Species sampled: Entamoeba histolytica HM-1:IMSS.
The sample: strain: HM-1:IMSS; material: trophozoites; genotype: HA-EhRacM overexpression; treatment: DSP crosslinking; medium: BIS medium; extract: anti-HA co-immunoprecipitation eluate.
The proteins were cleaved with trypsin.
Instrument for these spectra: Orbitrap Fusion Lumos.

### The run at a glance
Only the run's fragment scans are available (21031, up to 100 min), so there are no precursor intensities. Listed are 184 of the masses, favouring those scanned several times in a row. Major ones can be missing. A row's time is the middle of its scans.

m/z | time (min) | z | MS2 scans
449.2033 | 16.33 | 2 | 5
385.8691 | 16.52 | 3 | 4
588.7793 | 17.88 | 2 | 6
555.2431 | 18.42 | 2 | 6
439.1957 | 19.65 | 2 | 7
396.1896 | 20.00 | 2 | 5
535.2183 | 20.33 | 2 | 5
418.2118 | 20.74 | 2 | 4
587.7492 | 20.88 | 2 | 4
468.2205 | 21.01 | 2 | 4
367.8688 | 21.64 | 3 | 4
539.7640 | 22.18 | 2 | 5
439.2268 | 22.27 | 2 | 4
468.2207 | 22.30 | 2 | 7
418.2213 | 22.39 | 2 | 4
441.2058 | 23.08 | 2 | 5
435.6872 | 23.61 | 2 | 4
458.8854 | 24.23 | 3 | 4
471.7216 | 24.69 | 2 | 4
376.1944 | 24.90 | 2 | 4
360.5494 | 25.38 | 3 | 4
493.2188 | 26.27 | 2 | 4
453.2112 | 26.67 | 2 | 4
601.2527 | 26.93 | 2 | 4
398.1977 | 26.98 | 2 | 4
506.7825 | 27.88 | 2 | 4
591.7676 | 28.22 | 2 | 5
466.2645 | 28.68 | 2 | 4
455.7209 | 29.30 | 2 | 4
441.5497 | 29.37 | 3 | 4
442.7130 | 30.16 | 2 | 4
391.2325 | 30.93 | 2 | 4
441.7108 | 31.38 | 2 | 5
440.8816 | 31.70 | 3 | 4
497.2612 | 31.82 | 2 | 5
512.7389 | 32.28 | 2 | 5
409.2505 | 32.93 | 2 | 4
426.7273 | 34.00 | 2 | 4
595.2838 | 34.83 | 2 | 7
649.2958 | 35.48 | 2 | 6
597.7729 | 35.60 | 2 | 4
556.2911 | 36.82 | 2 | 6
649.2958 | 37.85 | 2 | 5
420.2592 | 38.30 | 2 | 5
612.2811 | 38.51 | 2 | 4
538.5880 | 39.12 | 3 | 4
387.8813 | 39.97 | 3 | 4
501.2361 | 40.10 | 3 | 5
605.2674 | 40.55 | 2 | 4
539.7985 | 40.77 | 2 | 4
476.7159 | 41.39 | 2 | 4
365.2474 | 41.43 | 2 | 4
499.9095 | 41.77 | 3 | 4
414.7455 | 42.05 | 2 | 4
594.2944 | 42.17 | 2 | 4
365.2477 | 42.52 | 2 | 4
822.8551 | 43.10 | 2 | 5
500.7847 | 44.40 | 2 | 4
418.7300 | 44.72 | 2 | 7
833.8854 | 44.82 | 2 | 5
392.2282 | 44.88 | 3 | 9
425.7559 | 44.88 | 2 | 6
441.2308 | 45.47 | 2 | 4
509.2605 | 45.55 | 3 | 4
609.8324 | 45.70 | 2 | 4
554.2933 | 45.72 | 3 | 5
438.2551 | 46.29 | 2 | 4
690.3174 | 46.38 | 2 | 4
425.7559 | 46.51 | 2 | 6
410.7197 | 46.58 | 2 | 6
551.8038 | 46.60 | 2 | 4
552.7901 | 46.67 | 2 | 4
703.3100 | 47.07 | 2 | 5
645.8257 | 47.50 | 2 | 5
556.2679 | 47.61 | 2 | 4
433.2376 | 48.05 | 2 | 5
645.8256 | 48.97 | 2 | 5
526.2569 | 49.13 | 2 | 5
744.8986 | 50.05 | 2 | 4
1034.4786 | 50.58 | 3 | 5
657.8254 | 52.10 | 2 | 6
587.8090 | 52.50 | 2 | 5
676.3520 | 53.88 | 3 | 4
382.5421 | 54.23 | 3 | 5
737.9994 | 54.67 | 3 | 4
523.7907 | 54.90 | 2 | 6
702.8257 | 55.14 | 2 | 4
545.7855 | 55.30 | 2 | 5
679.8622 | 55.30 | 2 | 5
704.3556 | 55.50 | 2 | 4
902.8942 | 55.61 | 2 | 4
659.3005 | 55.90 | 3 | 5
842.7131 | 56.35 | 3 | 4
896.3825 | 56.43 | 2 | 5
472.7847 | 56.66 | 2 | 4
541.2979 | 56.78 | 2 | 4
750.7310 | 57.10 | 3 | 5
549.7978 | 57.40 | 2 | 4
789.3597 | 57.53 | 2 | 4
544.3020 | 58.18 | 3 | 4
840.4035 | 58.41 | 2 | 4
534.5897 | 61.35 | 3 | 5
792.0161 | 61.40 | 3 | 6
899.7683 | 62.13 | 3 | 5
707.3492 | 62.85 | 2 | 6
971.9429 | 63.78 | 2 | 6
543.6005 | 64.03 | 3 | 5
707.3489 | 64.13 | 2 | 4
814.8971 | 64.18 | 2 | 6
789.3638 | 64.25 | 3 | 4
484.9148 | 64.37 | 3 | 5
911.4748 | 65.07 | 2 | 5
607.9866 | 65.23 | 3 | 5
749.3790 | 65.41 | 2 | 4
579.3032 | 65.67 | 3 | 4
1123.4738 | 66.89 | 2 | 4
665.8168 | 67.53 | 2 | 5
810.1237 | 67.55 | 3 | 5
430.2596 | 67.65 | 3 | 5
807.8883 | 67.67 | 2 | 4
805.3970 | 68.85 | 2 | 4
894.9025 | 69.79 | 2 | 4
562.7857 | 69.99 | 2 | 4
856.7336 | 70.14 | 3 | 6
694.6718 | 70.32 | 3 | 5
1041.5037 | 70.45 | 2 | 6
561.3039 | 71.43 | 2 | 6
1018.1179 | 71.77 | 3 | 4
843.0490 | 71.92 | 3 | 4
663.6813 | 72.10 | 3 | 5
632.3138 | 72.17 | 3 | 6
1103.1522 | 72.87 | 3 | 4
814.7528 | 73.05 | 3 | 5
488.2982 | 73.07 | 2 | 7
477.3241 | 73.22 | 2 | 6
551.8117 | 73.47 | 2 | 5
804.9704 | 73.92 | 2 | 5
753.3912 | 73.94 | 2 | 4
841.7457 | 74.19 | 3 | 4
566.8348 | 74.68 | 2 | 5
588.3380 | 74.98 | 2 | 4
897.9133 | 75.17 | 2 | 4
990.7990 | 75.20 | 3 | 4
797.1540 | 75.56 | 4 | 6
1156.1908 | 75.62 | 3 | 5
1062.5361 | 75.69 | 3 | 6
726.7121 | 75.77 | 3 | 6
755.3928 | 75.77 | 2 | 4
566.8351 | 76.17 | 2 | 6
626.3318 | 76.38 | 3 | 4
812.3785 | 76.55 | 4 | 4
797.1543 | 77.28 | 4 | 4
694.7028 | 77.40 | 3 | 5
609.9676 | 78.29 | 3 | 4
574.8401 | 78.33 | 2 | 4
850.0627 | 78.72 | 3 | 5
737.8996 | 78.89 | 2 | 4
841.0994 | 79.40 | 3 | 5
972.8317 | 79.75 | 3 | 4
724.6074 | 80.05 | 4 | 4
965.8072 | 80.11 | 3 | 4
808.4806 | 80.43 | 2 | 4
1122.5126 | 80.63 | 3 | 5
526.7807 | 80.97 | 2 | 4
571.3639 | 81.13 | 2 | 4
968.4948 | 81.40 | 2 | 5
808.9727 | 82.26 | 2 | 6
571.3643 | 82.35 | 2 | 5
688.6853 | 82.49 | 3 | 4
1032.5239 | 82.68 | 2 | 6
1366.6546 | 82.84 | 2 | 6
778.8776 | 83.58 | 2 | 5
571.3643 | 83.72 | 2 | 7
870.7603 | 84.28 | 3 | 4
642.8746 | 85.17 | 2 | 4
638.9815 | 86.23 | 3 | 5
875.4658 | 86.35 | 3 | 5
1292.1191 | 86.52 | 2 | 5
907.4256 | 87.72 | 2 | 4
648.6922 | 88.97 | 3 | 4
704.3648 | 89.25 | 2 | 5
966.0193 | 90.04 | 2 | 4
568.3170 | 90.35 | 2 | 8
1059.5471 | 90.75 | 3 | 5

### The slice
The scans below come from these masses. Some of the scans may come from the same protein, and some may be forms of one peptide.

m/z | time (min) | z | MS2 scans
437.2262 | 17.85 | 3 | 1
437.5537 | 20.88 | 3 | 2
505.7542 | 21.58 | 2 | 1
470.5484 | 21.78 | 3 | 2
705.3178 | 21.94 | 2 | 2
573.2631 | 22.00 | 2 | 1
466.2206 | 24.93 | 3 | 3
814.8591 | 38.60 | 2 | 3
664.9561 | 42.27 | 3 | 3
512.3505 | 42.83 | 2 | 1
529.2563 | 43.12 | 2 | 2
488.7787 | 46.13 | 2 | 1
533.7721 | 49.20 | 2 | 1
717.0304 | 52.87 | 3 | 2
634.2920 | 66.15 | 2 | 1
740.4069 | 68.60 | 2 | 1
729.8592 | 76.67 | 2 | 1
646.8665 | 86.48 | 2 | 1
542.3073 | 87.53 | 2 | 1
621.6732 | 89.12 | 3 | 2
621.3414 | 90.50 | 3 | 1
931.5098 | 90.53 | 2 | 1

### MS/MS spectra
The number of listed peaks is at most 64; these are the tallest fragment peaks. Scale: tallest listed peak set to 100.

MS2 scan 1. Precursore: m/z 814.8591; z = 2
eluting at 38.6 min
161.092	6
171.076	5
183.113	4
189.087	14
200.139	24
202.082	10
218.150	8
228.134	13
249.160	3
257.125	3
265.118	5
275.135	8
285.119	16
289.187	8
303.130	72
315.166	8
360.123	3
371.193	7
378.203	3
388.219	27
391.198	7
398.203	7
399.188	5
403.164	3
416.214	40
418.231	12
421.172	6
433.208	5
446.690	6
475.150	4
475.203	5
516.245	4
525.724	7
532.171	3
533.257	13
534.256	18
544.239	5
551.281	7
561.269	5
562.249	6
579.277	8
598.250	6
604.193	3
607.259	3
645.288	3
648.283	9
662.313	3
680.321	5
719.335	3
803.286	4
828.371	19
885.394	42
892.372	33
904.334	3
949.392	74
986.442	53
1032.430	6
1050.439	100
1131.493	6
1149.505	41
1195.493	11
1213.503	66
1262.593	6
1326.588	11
Peak annotations: 218.15 (y2), 289.19 (y3), 418.23 (y4), 533.26 (y5), 648.28 (y6), 892.37 (y8), 446.69 (y8++), 949.39 (y9), 475.20 (y9++), 1050.44 (y10), 525.72 (y10++), 1213.50 (y11), 607.26 (y11++), 1326.59 (y12), 189.09 (b2), 303.13 (b3), 416.21 (b4), 579.28 (b5), 680.32 (b6), 200.14 (y2-H2O), 828.37 (y8-CH4SO), 885.39 (y9-CH4SO), 986.44 (y10-CH4SO), 1032.43 (y10-H2O), 1149.51 (y11-CH4SO), 1195.49 (y11-H2O), 598.25 (y11-H2O++), 1262.59 (y12-CH4SO), 171.08 (b2-H2O), 285.12 (b3-H2O), 398.20 (b4-H2O), 399.19 (b4-NH3), 561.27 (b5-H2O), 562.25 (b5-NH3), 662.31 (b6-H2O), 719.34 (b7-H2O), 161.09 (a2), 275.14 (a3), 388.22 (a4), 551.28 (a5), 202.08 (SN internal), 228.13 (NL internal), 265.12 (YT internal), 315.17 (SNL internal), 360.12 (PM(ox)D internal), 378.20 (LYT internal), 391.20 (NLY internal), 403.16 (TGPM(ox) internal), 475.15 (PM(ox)DD internal), 604.19 (PM(ox)DDE internal)
Top hit: TSNLYTGPM(ox)DDEAAK
Estimated confidence: very high, 99%
Other possibilities: none

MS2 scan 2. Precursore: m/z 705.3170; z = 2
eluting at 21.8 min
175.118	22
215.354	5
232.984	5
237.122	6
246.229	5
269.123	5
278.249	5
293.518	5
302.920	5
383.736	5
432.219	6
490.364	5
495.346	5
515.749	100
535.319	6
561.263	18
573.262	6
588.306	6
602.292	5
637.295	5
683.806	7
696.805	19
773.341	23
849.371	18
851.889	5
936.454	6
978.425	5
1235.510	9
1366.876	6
Peak annotations: 175.12 (y1), 432.22 (y3), 561.26 (y4), 773.34 (y6), 515.75 (y8++), 573.26 (y9++), 637.30 (b5), 849.37 (b7), 978.43 (b8), 1235.51 (b10), 237.12 (a2), 696.81 (p-NH3++)
Top hit: YTDTRPDEQER
Estimated confidence: very high, 99%
Other possibilities: none

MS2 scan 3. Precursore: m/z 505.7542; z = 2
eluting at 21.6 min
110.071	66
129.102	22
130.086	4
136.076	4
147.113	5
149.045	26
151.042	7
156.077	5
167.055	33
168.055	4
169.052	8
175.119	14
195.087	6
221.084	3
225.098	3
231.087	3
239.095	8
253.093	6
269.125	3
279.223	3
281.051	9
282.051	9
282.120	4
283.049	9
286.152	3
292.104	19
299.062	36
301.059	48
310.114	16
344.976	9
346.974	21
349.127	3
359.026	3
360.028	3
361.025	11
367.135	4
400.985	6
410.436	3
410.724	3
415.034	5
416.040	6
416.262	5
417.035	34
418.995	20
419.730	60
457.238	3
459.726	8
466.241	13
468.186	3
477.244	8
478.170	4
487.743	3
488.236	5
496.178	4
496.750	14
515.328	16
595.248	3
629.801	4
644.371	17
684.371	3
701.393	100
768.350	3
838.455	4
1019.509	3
Peak annotations: 175.12 (y1), 416.26 (y3), 515.33 (y4), 644.37 (y5), 701.39 (y6), 838.46 (y7), 419.73 (y7++), 477.24 (y8++), 310.11 (b3), 367.14 (b4), 496.18 (b5), 595.25 (b6), 286.15 (y2-NH3), 684.37 (y6-NH3), 410.72 (y7-H2O++), 292.10 (b3-H2O), 349.13 (b4-H2O), 478.17 (b5-H2O), 282.12 (a3), 468.19 (a5), 496.75 (p-H2O++), 195.09 (HG internal), 225.10 (DH-CO internal), 253.09 (DH internal), 110.07 (imm. H)
Top hit: GDHGEVLQR
Estimated confidence: very high, 99%
Other possibilities: none

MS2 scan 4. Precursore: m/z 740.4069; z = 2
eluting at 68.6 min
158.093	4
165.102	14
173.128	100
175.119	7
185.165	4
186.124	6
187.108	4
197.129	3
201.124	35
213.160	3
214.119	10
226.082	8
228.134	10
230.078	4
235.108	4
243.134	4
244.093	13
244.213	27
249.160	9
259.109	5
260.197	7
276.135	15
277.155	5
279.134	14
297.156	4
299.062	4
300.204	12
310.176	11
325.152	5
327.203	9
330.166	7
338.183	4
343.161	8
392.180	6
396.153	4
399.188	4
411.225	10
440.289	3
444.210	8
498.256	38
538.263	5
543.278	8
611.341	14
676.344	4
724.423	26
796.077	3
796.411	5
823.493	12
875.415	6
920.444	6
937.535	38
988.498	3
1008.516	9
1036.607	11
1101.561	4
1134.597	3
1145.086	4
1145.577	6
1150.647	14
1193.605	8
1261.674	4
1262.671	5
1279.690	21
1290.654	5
Peak annotations: 310.18 (y2), 411.23 (y3), 498.26 (y4), 611.34 (y5), 724.42 (y6), 823.49 (y7), 937.54 (y8), 1036.61 (y9), 1150.65 (y10), 1279.69 (y11), 201.12 (b2), 330.17 (b3), 444.21 (b4), 543.28 (b5), 1261.67 (y11-H2O), 1262.67 (y11-NH3), 173.13 (a2), 185.17 (VL-CO internal), 186.12 (NV-CO internal), 213.16 (VL internal), 214.12 (NV internal), 226.08 (EN-H2O internal), 243.13 (IE internal), 244.09 (EN internal), 325.15 (ENV-H2O internal), 327.20 (NVL internal), 343.16 (ENV internal), 440.29 (NVLI internal)
Top hit: SIENVNVLISTYK
Estimated confidence: very high, 99%
Other possibilities: none

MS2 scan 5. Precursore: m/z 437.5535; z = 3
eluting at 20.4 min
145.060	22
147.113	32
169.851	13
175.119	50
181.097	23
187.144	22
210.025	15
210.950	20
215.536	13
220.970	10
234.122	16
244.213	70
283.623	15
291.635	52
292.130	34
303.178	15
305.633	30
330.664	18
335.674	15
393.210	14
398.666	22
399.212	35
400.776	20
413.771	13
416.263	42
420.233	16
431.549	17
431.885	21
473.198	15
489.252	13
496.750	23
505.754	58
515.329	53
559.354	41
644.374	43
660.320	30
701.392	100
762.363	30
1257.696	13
Against scan 3, the neutral mass is about 300.14 Da heavier. Recurring here: that scan's y1, y3, y4, y5 and y6.
Peak annotations: 175.12 (y1), 303.18 (y2), 416.26 (y3), 515.33 (y4), 644.37 (y5), 701.39 (y6), 505.75 (y9++), 399.21 (y11+++), 473.20 (b5), 305.63 (b6++), 398.67 (b8++), 496.75 (y9-H2O++), 145.06 (a2), 431.55 (p-H2O+++), 431.89 (p-H2O+++ M+1)
Top hit: N(deam)GKGDHGEVLQR
Estimated confidence: very high, 98%
Other possibilities: none

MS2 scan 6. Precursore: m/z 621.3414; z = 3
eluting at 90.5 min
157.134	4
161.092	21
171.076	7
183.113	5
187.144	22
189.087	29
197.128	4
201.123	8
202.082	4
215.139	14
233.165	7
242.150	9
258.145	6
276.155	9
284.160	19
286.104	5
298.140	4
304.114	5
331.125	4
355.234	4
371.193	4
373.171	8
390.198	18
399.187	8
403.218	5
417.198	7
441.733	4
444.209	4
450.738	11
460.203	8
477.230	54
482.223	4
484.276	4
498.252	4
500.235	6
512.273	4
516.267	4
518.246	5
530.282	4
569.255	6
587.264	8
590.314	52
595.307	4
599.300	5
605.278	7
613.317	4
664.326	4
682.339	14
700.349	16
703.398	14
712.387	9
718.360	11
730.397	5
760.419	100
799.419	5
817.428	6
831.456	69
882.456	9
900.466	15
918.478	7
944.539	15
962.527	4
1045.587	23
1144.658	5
Peak annotations: 276.16 (y2), 390.20 (y3), 477.23 (y4), 590.31 (y5), 703.40 (y6), 760.42 (y7), 831.46 (y8), 944.54 (y9), 1045.59 (y10), 1144.66 (y11), 730.40 (y14++), 189.09 (b2), 403.22 (b4), 518.25 (b5), 605.28 (b6), 718.36 (b7), 817.43 (b8), 918.48 (b9), 258.15 (y2-H2O), 373.17 (y3-NH3), 460.20 (y4-NH3), 171.08 (b2-H2O), 284.16 (b3-H2O), 500.24 (b5-H2O), 587.26 (b6-H2O), 700.35 (b7-H2O), 799.42 (b8-H2O), 900.47 (b9-H2O), 161.09 (a2), 183.11 (SL-H2O internal), 187.14 (TL-CO internal), 197.13 (TL-H2O internal), 201.12 (SL internal), 202.08 (SN internal), 215.14 (TL internal), 242.15 (LAG internal), 286.10 (TDS-H2O internal), 304.11 (TDS internal), 331.13 (SNE internal), 355.23 (LAGI internal), 417.20 (LTDS internal), 444.21 (ISNE internal)
Top hit: STLTDSLVTLAGIISNEK
Estimated confidence: very high, 99%
Other possibilities: none

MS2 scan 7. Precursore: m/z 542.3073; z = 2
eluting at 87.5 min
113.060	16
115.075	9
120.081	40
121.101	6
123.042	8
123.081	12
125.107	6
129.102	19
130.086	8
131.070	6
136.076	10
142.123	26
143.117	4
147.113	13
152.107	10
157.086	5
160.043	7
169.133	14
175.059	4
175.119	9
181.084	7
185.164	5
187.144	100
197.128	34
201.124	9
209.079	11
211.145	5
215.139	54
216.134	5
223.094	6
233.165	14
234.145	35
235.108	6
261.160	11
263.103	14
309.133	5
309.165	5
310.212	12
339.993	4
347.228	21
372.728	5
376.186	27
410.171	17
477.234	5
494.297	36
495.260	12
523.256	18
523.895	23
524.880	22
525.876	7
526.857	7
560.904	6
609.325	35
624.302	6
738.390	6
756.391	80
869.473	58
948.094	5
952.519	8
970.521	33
Peak annotations: 147.11 (y1), 234.15 (y2), 347.23 (y3), 494.30 (y4), 609.33 (y5), 756.39 (y6), 869.47 (y7), 970.52 (y8), 215.14 (b2), 129.10 (y1-H2O), 130.09 (y1-NH3), 216.13 (y2-H2O), 952.52 (y8-H2O), 197.13 (b2-H2O), 310.21 (b3-H2O), 187.14 (a2), 201.12 (LS internal), 233.17 (LF-CO internal), 235.11 (FD-CO internal), 261.16 (LF internal), 263.10 (FD internal), 376.19 (LFD internal), 410.17 (FDF internal), 477.23 (TLFD internal), 523.26 (LFDF internal), 120.08 (imm. F)
Top hit: LTLFDFLSK
Estimated confidence: very high, 99%
Other possibilities: none

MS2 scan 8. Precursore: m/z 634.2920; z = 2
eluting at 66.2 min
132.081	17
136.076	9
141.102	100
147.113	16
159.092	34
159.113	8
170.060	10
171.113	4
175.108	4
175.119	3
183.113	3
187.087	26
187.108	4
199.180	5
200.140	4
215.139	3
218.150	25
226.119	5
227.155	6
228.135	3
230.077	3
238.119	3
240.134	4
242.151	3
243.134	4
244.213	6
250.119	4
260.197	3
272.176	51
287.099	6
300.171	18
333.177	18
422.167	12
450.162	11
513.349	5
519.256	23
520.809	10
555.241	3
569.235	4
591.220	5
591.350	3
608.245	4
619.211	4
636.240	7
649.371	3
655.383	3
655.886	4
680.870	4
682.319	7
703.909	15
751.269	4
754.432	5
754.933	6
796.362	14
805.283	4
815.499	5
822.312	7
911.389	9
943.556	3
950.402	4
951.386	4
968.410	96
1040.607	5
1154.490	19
Peak annotations: 147.11 (y1), 218.15 (y2), 333.18 (y3), 519.26 (y4), 682.32 (y5), 796.36 (y6), 911.39 (y7), 968.41 (y8), 1154.49 (y9), 300.17 (b2), 200.14 (y2-H2O), 950.40 (y8-H2O), 951.39 (y8-NH3), 569.24 (b5-NH3), 272.18 (a2), 230.08 (DN internal), 287.10 (GDN internal), 450.16 (GDNY internal), 136.08 (imm. Y), 159.09 (imm. W)
Top hit: LWGDNYWDAK
Estimated confidence: very high, 99%
Other possibilities: none

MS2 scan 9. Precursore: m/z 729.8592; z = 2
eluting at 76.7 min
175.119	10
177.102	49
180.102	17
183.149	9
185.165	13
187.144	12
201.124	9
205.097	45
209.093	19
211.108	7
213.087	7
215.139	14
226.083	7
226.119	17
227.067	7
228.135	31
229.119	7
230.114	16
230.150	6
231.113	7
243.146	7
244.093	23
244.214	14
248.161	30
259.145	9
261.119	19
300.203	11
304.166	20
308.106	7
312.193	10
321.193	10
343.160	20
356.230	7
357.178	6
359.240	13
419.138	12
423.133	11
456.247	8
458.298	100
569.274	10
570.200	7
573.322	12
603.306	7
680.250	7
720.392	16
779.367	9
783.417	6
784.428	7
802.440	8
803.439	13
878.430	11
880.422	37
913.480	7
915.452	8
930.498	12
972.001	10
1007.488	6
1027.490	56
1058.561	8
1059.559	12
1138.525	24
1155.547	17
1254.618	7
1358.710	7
Peak annotations: 248.16 (y2), 458.30 (y4), 573.32 (y5), 720.39 (y6), 880.42 (y7), 1027.49 (y8), 1155.55 (y9), 1254.62 (y10), 205.10 (b2), 304.17 (b3), 230.15 (y2-H2O), 1138.53 (y9-NH3), 569.27 (y9-H2O++), 177.10 (a2), 187.14 (IT-CO internal), 213.09 (DP internal), 215.14 (IT internal), 228.14 (VQ internal), 308.11 (FC(cam) internal), 312.19 (PIT internal), 423.13 (C(cam)FD internal), 570.20 (FC(cam)FD internal)
Top hit: GFVQFC(cam)FDPITK
Estimated confidence: very high, 99%
Other possibilities: none

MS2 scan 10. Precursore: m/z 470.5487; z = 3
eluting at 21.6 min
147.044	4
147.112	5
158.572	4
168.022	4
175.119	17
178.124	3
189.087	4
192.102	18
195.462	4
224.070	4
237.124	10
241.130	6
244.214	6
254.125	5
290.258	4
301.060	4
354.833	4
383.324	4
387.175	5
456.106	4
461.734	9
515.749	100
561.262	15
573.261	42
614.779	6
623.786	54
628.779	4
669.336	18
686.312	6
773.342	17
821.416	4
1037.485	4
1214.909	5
Same neutral mass as scan 2, in a different charge state and at about the same time. Shared peaks include that scan's y1, y4, y6, y8++ and y9++.
Peak annotations: 175.12 (y1), 561.26 (y4), 773.34 (y6), 387.18 (y6++), 515.75 (y8++), 573.26 (y9++), 623.79 (y10++), 614.78 (y10-H2O++), 237.12 (a2)
Top hit: YTDTRPDEQER
Estimated confidence: very high, 99%
Other possibilities: none

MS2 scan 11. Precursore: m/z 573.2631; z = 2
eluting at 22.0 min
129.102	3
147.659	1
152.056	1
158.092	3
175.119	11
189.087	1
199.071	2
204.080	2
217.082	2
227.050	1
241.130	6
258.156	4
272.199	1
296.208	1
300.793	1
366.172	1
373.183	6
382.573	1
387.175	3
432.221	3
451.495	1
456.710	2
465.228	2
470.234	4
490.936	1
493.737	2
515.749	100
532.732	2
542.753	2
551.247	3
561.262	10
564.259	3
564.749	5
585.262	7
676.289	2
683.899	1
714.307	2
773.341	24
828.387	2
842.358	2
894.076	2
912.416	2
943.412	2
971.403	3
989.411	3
Relative to scan 2, this peptide measures about 264.11 Da lighter. Shared peaks include scan 2's y1, y3, y4, y6 and y8++. Shifted by that mass: that scan's b5 to 373.18 (b3 here), b7 to 585.26 (b5 here), b8 to 714.31 (b6 here), b10 to 971.40 (b8 here).
Peak annotations: 175.12 (y1), 432.22 (y3), 561.26 (y4), 676.29 (y5), 773.34 (y6), 387.18 (y6++), 465.23 (y7++), 515.75 (y8++), 217.08 (b2), 373.18 (b3), 470.23 (b4), 585.26 (b5), 714.31 (b6), 842.36 (b7), 971.40 (b8), 158.09 (y1-NH3), 912.42 (y7-NH3), 456.71 (y7-NH3++), 199.07 (b2-H2O), 189.09 (a2), 943.41 (a8), 564.26 (p-H2O++), 564.75 (p-NH3++), 258.16 (TR internal)
Top hit: DTRPDEQER
Estimated confidence: very high, 99%
Other possibilities: none

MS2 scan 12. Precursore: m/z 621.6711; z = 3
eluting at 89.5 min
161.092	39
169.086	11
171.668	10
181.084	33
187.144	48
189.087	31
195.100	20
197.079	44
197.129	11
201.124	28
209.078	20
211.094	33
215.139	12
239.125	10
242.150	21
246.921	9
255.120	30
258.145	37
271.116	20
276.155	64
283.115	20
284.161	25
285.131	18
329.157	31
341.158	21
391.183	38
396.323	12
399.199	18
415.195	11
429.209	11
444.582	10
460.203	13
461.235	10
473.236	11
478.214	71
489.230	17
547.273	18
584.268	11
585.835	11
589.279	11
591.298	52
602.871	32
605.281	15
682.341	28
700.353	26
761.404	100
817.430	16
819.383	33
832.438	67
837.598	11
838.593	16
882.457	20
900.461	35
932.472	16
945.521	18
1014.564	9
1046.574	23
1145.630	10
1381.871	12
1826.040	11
Against scan 6, this peptide measures about 0.99 Da heavier. The peaks in common include scan 6's b2, b6, b8 and y2. Moved by the same mass: scan 6's y3 to 391.18, y4 to 478.21, y5 to 591.30, y7 to 761.40, y8 to 832.44.
Peak annotations: 276.16 (y2), 391.18 (y3), 478.21 (y4), 591.30 (y5), 761.40 (y7), 832.44 (y8), 945.52 (y9), 1046.57 (y10), 1145.63 (y11), 189.09 (b2), 605.28 (b6), 817.43 (b8), 258.15 (y2-H2O), 460.20 (y4-H2O), 284.16 (b3-H2O), 700.35 (b7-H2O), 900.46 (b9-H2O), 161.09 (a2), 187.14 (TL-CO internal), 197.13 (TL-H2O internal), 201.12 (SL internal), 215.14 (TL internal), 242.15 (LAG internal)
Top hit: STLTDSLVTLAGIISN(deam)EK
Estimated confidence: very high, 99%
Other possibilities: none

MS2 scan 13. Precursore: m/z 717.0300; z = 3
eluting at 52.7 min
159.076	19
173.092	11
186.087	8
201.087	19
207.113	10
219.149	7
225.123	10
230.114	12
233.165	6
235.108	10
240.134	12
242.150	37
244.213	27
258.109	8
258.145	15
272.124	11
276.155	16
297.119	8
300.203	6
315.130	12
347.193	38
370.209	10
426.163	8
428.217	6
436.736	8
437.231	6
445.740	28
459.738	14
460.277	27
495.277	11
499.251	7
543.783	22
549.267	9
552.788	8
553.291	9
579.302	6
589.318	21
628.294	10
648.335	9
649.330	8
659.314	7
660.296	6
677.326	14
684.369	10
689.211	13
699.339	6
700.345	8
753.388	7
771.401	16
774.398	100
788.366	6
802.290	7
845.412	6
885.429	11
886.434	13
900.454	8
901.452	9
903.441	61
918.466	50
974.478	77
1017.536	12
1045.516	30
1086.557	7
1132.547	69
Peak annotations: nothing assigned
Top hit: M(ox)TIHDEEELQAYRLTKR
Estimated confidence: very low, 25%
Other possibilities: none

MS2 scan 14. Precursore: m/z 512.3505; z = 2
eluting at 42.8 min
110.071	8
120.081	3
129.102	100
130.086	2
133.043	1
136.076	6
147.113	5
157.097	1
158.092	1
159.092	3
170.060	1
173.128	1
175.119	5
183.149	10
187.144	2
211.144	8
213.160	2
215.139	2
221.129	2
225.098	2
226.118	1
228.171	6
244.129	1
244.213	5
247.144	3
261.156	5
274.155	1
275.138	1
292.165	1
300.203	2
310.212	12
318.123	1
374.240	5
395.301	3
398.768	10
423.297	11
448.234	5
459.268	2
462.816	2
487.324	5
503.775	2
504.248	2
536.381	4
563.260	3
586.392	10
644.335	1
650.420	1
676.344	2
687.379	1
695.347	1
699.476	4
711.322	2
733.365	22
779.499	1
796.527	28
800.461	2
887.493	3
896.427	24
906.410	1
Peak annotations: 147.11 (y1), 261.16 (y2), 374.24 (y3), 487.32 (y4), 586.39 (y5), 699.48 (y6), 796.53 (y7), 398.77 (y7++), 462.82 (y8++), 228.17 (b2), 129.10 (y1-H2O), 130.09 (y1-NH3), 244.13 (y2-NH3), 779.50 (y7-NH3), 211.14 (b2-NH3), 310.21 (PIV internal), 423.30 (PIVI internal), 536.38 (PIVII internal), 650.42 (PIVIIN internal)
Top hit: VKPIVIINK
Estimated confidence: very high, 99%
Other possibilities: none
Further peaks fit a co-eluting peptide: KYGLDLC(cam)R, charge 2, m/z 512.77; its peaks: 175.12 (y1), 292.17 (b2), 448.23 (y3), 563.26 (y4), 676.34 (y5), 733.37 (y6), 896.43 (y7)

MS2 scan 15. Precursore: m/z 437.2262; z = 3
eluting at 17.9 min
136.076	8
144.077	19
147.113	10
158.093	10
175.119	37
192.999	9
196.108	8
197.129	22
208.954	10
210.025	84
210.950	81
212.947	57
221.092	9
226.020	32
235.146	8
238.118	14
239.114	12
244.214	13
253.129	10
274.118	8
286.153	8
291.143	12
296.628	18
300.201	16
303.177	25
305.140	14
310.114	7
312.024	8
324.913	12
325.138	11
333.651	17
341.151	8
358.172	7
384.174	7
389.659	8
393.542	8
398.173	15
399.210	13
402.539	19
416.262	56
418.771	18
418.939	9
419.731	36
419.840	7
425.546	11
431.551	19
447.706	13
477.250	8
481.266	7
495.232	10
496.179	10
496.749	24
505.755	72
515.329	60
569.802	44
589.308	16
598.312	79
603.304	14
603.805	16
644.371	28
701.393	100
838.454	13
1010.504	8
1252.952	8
Relative to scan 5, this peptide measures about 0.98 Da lighter. Recurring here: that scan's y1, y2, y3, y4, y5, y6, y9++ and y11+++. Moved by the same mass, divided by the ion's charge: that scan's b6++ to 305.14, b8++ to 398.17.
Peak annotations: 175.12 (y1), 303.18 (y2), 416.26 (y3), 515.33 (y4), 644.37 (y5), 701.39 (y6), 838.45 (y7), 419.73 (y7++), 1010.50 (y9), 505.76 (y9++), 569.80 (y10++), 598.31 (y11++), 399.21 (y11+++), 305.14 (b6++), 333.65 (b7++), 398.17 (b8++), 447.71 (b9++), 158.09 (y1-NH3), 286.15 (y2-NH3), 496.75 (y9-H2O++), 589.31 (y11-H2O++), 296.63 (b6-NH3++), 325.14 (b7-NH3++), 389.66 (b8-NH3++), 144.08 (a2), 431.55 (p-NH3+++), 310.11 (GDH internal), 358.17 (GKGD internal)
Top hit: NGKGDHGEVLQR
Estimated confidence: very high, 99%
Other possibilities: none

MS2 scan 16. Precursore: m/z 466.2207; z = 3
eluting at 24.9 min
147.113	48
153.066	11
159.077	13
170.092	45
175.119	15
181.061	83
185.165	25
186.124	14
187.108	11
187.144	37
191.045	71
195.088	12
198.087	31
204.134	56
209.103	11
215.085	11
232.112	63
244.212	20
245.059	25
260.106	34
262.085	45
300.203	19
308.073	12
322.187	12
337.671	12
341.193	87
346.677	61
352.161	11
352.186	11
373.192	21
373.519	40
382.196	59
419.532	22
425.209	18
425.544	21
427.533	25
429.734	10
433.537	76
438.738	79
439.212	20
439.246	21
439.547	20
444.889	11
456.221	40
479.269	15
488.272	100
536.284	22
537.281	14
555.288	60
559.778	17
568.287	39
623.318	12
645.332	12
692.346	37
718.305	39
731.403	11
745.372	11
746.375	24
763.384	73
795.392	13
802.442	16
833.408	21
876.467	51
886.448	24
Peak annotations: 147.11 (y1), 204.13 (y2), 341.19 (y3), 456.22 (y4), 555.29 (y5), 692.35 (y6), 346.68 (y6++), 763.38 (y7), 382.20 (y7++), 876.47 (y8), 438.74 (y8++), 488.27 (y9++), 568.29 (y10++), 262.09 (b2), 186.12 (y2-H2O), 187.11 (y2-NH3), 537.28 (y5-H2O), 337.67 (y6-H2O++), 745.37 (y7-H2O), 373.19 (y7-H2O++), 429.73 (y8-H2O++), 479.27 (y9-H2O++), 559.78 (y10-NH3++), 198.09 (b2-CH4SO), 245.06 (b2-NH3), 444.89 (p-CH4SO+++), 195.09 (HG internal), 209.10 (AH internal), 232.11 (C(cam)V-CO internal), 260.11 (C(cam)V internal), 308.07 (M(ox)C(cam) internal), 322.19 (IAH internal), 352.16 (HVD internal)
Top hit: NM(ox)C(cam)VIAHVDHGK
Estimated confidence: very high, 99%
Other possibilities: none

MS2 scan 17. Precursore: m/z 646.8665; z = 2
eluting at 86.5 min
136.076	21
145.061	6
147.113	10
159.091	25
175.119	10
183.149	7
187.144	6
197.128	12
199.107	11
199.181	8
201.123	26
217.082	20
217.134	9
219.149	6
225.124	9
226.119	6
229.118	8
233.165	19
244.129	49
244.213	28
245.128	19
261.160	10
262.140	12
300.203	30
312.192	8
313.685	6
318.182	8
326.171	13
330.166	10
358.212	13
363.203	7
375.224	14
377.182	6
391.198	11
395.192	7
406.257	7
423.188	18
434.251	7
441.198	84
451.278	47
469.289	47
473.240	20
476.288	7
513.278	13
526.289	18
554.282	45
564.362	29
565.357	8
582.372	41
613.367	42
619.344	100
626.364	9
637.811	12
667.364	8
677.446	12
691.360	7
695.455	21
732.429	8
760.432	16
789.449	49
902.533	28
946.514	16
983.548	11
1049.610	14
Peak annotations: 147.11 (y1), 262.14 (y2), 375.22 (y3), 619.34 (y5), 732.43 (y6), 789.45 (y7), 902.53 (y8), 1049.61 (y9), 145.06 (b2), 244.13 (b3), 391.20 (b4), 226.12 (b3-H2O), 363.20 (a4), 318.18 (FLG internal), 358.21 (IPF internal), 473.24 (PFLD internal)
Top hit: SGVFLGIPFLDK
Estimated confidence: very high, 99%
Other possibilities: none

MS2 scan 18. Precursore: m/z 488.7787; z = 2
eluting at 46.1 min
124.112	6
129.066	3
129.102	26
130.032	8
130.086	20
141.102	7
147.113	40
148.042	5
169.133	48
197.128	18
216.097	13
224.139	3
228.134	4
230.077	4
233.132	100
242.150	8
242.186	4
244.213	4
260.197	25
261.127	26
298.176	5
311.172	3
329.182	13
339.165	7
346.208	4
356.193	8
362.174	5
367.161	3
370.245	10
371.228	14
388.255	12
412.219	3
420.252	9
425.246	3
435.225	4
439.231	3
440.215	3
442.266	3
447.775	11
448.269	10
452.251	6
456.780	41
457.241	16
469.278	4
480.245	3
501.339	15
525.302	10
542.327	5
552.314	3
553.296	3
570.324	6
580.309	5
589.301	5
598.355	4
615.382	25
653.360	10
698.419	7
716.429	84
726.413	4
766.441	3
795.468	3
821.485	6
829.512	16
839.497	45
Peak annotations: 147.11 (y1), 260.20 (y2), 388.26 (y3), 501.34 (y4), 615.38 (y5), 716.43 (y6), 829.51 (y7), 261.13 (b2), 362.17 (b3), 589.30 (b5), 129.10 (y1-H2O), 130.09 (y1-NH3), 242.19 (y2-H2O), 370.25 (y3-H2O), 371.23 (y3-NH3), 598.36 (y5-NH3), 698.42 (y6-H2O), 197.13 (b2-CH4SO), 298.18 (b3-CH4SO), 412.22 (b4-CH4SO), 525.30 (b5-CH4SO), 653.36 (b6-CH4SO), 766.44 (b7-CH4SO), 233.13 (a2), 456.78 (p-CH4SO++), 216.10 (TN internal), 228.13 (NL internal), 242.15 (LQ internal), 311.17 (LTN-H2O internal), 329.18 (LTN internal), 356.19 (NLQ internal), 442.27 (LTNL internal), 457.24 (TNLQ internal), 469.28 (NLQI internal)
Top hit: M(ox)LTNLQIK
Estimated confidence: very high, 99%
Other possibilities: none

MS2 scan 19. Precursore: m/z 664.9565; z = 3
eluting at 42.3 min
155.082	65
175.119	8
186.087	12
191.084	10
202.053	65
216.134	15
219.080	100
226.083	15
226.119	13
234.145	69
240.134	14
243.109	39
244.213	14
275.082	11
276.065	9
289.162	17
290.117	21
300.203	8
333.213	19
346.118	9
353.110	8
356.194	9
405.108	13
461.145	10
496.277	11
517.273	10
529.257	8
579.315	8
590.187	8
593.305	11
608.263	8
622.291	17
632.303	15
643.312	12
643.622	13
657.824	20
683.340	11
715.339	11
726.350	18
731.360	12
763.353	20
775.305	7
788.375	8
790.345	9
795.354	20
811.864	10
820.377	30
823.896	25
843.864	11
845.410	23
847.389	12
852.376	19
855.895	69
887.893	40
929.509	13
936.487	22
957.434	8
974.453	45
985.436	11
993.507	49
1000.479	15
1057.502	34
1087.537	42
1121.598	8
Peak annotations: 234.15 (y2), 333.21 (y3), 496.28 (y4), 790.35 (y6), 1000.48 (y8), 1057.50 (y9), 529.26 (y9++), 593.31 (y10++), 657.82 (y11++), 715.34 (y12++), 795.35 (y13++), 852.38 (y14++), 887.89 (y15++), 219.08 (b2), 290.12 (b3), 216.13 (y2-H2O), 843.86 (y14-NH3++), 155.08 (b2-CH4SO), 226.12 (b3-CH4SO), 191.08 (a2), 643.62 (p-CH4SO+++), 346.12 (ANC(cam) internal), 405.11 (C(cam)DE internal), 461.15 (ANC(cam)D internal)
Top hit: AM(ox)ANC(cam)DEKGPLM(diox)MYVSK
Estimated confidence: low, 45%
Other possibilities: AM(ox)ANC(cam)DEKGPLMM(diox)YVSK - low, 45%
Too few site-determining ions to place the modification firmly.

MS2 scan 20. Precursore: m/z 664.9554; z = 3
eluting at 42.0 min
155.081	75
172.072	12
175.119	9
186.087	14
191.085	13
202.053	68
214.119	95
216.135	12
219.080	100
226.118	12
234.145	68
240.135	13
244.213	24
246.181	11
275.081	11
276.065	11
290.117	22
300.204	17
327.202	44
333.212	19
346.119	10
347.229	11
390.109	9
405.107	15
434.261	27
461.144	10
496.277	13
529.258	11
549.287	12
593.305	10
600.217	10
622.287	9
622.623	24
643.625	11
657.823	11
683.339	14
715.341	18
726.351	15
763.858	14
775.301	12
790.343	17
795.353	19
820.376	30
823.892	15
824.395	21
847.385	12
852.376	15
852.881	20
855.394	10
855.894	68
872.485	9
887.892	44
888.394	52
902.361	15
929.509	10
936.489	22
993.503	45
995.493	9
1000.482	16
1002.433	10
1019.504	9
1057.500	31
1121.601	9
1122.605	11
Peak annotations: 234.15 (y2), 333.21 (y3), 496.28 (y4), 790.34 (y6), 1000.48 (y8), 1057.50 (y9), 529.26 (y9++), 593.31 (y10++), 657.82 (y11++), 715.34 (y12++), 795.35 (y13++), 852.38 (y14++), 887.89 (y15++), 219.08 (b2), 290.12 (b3), 216.14 (y2-H2O), 155.08 (b2-CH4SO), 226.12 (b3-CH4SO), 191.09 (a2), 643.63 (p-CH4SO+++), 346.12 (ANC(cam) internal), 390.11 (NC(cam)D internal), 405.11 (C(cam)DE internal), 461.14 (ANC(cam)D internal), 852.88 (y14++ M+1), 888.39 (y15++ M+1)
Top hit: AM(ox)ANC(cam)DEKGPLM(diox)MYVSK
Estimated confidence: low, 45%
Other possibilities: AM(ox)ANC(cam)DEKGPLMM(diox)YVSK - low, 45%
Too few site-determining ions to place the modification firmly.

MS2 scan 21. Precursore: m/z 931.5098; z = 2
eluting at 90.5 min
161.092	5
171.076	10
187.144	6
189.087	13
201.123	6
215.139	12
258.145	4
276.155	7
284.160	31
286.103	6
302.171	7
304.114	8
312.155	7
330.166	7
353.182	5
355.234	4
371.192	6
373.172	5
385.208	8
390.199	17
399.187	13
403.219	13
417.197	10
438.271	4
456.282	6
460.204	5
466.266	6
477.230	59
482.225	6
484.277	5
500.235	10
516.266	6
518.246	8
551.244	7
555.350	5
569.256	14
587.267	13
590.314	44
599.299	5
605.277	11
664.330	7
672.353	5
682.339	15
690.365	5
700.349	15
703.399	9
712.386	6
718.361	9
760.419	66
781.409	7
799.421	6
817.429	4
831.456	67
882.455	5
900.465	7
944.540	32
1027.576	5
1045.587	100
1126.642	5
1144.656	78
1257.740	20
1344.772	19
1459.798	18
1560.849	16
Same neutral mass as scan 6, in a different charge state and at about the same time. The peaks in common include scan 6's y4, y5, y6, y7, y8, y9, y10 and y11.
Peak annotations: 276.16 (y2), 390.20 (y3), 477.23 (y4), 590.31 (y5), 703.40 (y6), 760.42 (y7), 831.46 (y8), 944.54 (y9), 1045.59 (y10), 1144.66 (y11), 1257.74 (y12), 1344.77 (y13), 1459.80 (y14), 1560.85 (y15), 189.09 (b2), 302.17 (b3), 403.22 (b4), 518.25 (b5), 605.28 (b6), 718.36 (b7), 817.43 (b8), 258.15 (y2-H2O), 373.17 (y3-NH3), 460.20 (y4-NH3), 1027.58 (y10-H2O), 1126.64 (y11-H2O), 171.08 (b2-H2O), 284.16 (b3-H2O), 385.21 (b4-H2O), 500.24 (b5-H2O), 587.27 (b6-H2O), 700.35 (b7-H2O), 799.42 (b8-H2O), 900.47 (b9-H2O), 161.09 (a2), 690.37 (a7), 187.14 (TL-CO internal), 201.12 (SL internal), 215.14 (TL internal), 286.10 (TDS-H2O internal), 304.11 (TDS internal), 312.16 (LTD-H2O internal), 330.17 (LTD internal), 355.23 (LAGI internal), 417.20 (LTDS internal)
Top hit: STLTDSLVTLAGIISNEK
Estimated confidence: very high, 99%
Other possibilities: none

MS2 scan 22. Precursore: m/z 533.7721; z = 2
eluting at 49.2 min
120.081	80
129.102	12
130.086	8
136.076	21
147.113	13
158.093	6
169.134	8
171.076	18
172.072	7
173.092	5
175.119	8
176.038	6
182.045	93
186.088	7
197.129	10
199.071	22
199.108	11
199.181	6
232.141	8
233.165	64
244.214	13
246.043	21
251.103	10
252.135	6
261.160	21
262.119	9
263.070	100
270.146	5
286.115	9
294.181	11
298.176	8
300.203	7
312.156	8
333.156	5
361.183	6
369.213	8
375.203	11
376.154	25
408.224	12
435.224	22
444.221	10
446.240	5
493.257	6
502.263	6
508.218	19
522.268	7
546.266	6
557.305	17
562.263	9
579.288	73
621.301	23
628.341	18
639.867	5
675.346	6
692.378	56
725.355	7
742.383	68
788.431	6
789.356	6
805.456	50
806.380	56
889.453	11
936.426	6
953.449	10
Peak annotations: 175.12 (y1), 232.14 (y2), 361.18 (y3), 508.22 (y4), 621.30 (y5), 806.38 (y7), 953.45 (y8), 261.16 (b2), 375.20 (b3), 446.24 (b4), 158.09 (y1-NH3), 444.22 (y4-CH4SO), 557.31 (y5-CH4SO), 628.34 (y6-CH4SO), 742.38 (y7-CH4SO), 789.36 (y7-NH3), 889.45 (y8-CH4SO), 936.43 (y8-NH3), 233.17 (a2), 333.16 (FNA internal), 120.08 (imm. F)
Top hit: LFNAIM(ox)EGR
Estimated confidence: very high, 99%
Other possibilities: none
Further peaks fit a co-eluting peptide: DM(ox)LIGNNFK, charge 2, m/z 534.26; its peaks: 147.11 (y1), 263.07 (b2), 294.18 (y2), 376.15 (b3), 408.22 (y3), 522.27 (y4), 579.29 (y5), 805.46 (y7)

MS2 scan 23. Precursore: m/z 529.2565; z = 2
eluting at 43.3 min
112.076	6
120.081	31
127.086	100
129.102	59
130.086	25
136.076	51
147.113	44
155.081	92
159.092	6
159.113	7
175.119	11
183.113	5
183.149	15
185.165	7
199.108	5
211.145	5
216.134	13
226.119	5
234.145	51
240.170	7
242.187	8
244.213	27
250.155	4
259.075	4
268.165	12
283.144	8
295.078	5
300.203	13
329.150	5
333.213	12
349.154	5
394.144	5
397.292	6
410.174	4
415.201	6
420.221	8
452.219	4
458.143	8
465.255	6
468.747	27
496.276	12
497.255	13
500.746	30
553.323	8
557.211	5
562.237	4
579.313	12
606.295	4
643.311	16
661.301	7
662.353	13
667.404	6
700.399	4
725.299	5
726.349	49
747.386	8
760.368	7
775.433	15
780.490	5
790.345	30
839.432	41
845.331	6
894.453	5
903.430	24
Peak annotations: 147.11 (y1), 234.15 (y2), 333.21 (y3), 496.28 (y4), 643.31 (y5), 790.35 (y6), 903.43 (y7), 452.22 (y7++), 500.75 (y8++), 155.08 (b2), 268.17 (b3), 415.20 (b4), 562.24 (b5), 725.30 (b6), 129.10 (y1-H2O), 130.09 (y1-NH3), 216.13 (y2-H2O), 579.31 (y5-CH4SO), 726.35 (y6-CH4SO), 839.43 (y7-CH4SO), 420.22 (y7-CH4SO++), 468.75 (y8-CH4SO++), 250.16 (b3-H2O), 661.30 (b6-CH4SO), 760.37 (b7-CH4SO), 127.09 (a2), 240.17 (a3), 497.26 (p-CH4SO++), 183.15 (PL-CO internal), 211.15 (PL internal), 295.08 (M(ox)M(ox) internal), 410.17 (M(ox)YV internal), 458.14 (M(ox)M(ox)Y internal), 557.21 (M(ox)M(ox)YV internal), 136.08 (imm. Y)
Top hit: GPLM(ox)M(ox)YVSK
Estimated confidence: very high, 99%
Other possibilities: none

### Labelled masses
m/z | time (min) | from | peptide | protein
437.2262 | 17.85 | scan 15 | NGKGDHGEVLQR | Elongation factor 2 (B1N306)
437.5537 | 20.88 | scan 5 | N(deam)GKGDHGEVLQR | Elongation factor 2 (B1N306)
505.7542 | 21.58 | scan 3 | GDHGEVLQR | Elongation factor 2 (B1N306)
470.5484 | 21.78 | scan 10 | YTDTRPDEQER | Elongation factor 2 (B1N306)
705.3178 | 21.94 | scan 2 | YTDTRPDEQER | Elongation factor 2 (B1N306)
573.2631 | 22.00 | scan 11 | DTRPDEQER | Elongation factor 2 (B1N306)
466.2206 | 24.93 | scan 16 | NM(ox)C(cam)VIAHVDHGK | Elongation factor 2 (B1N306)
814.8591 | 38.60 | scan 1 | TSNLYTGPM(ox)DDEAAK | Elongation factor 2 (B1N306)
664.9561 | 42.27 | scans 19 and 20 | AM(ox)ANC(cam)DEKGPLM(diox)MYVSK (site uncertain) | Elongation factor 2 (B1N306)
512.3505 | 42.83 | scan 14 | VKPIVIINK | Elongation factor 2 (B1N306)
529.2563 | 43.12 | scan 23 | GPLM(ox)M(ox)YVSK | Elongation factor 2 (B1N306)
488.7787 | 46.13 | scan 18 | M(ox)LTNLQIK | Elongation factor 2 (B1N306)
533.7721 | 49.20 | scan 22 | LFNAIM(ox)EGR | Elongation factor 2 (B1N306)
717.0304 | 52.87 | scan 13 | M(ox)TIHDEEELQAYRLTKR (only a guess) | -
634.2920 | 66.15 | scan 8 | LWGDNYWDAK | Elongation factor 2 (B1N306)
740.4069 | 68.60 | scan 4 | SIENVNVLISTYK | Elongation factor 2 (B1N306)
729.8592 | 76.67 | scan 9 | GFVQFC(cam)FDPITK | Elongation factor 2 (B1N306)
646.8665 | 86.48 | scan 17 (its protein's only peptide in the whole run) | SGVFLGIPFLDK | DUF4870 domain-containing protein (C4LYT2) (rests on one peptide)
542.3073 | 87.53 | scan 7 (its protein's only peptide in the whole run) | LTLFDFLSK | Serine/threonine-protein kinase, putative (C4M268) (rests on one peptide)
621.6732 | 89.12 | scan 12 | STLTDSLVTLAGIISN(deam)EK | Elongation factor 2 (B1N306)
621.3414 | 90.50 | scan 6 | STLTDSLVTLAGIISNEK | Elongation factor 2 (B1N306)
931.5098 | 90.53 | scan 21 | STLTDSLVTLAGIISNEK | Elongation factor 2 (B1N306)

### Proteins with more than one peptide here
- Scans 1, 2, 3, 4, 5, 6, 8, 9, 10, 11, 12, 14, 15, 16, 18, 19, 20, 21, 22 and 23: 15 peptides of Elongation factor 2 (EHI_166810, B1N306). These scans cover residues 21-50, 56-66, 149-157, 179-191, 242-251, 258-290, 297-304 and 351-382 of its 874 residues.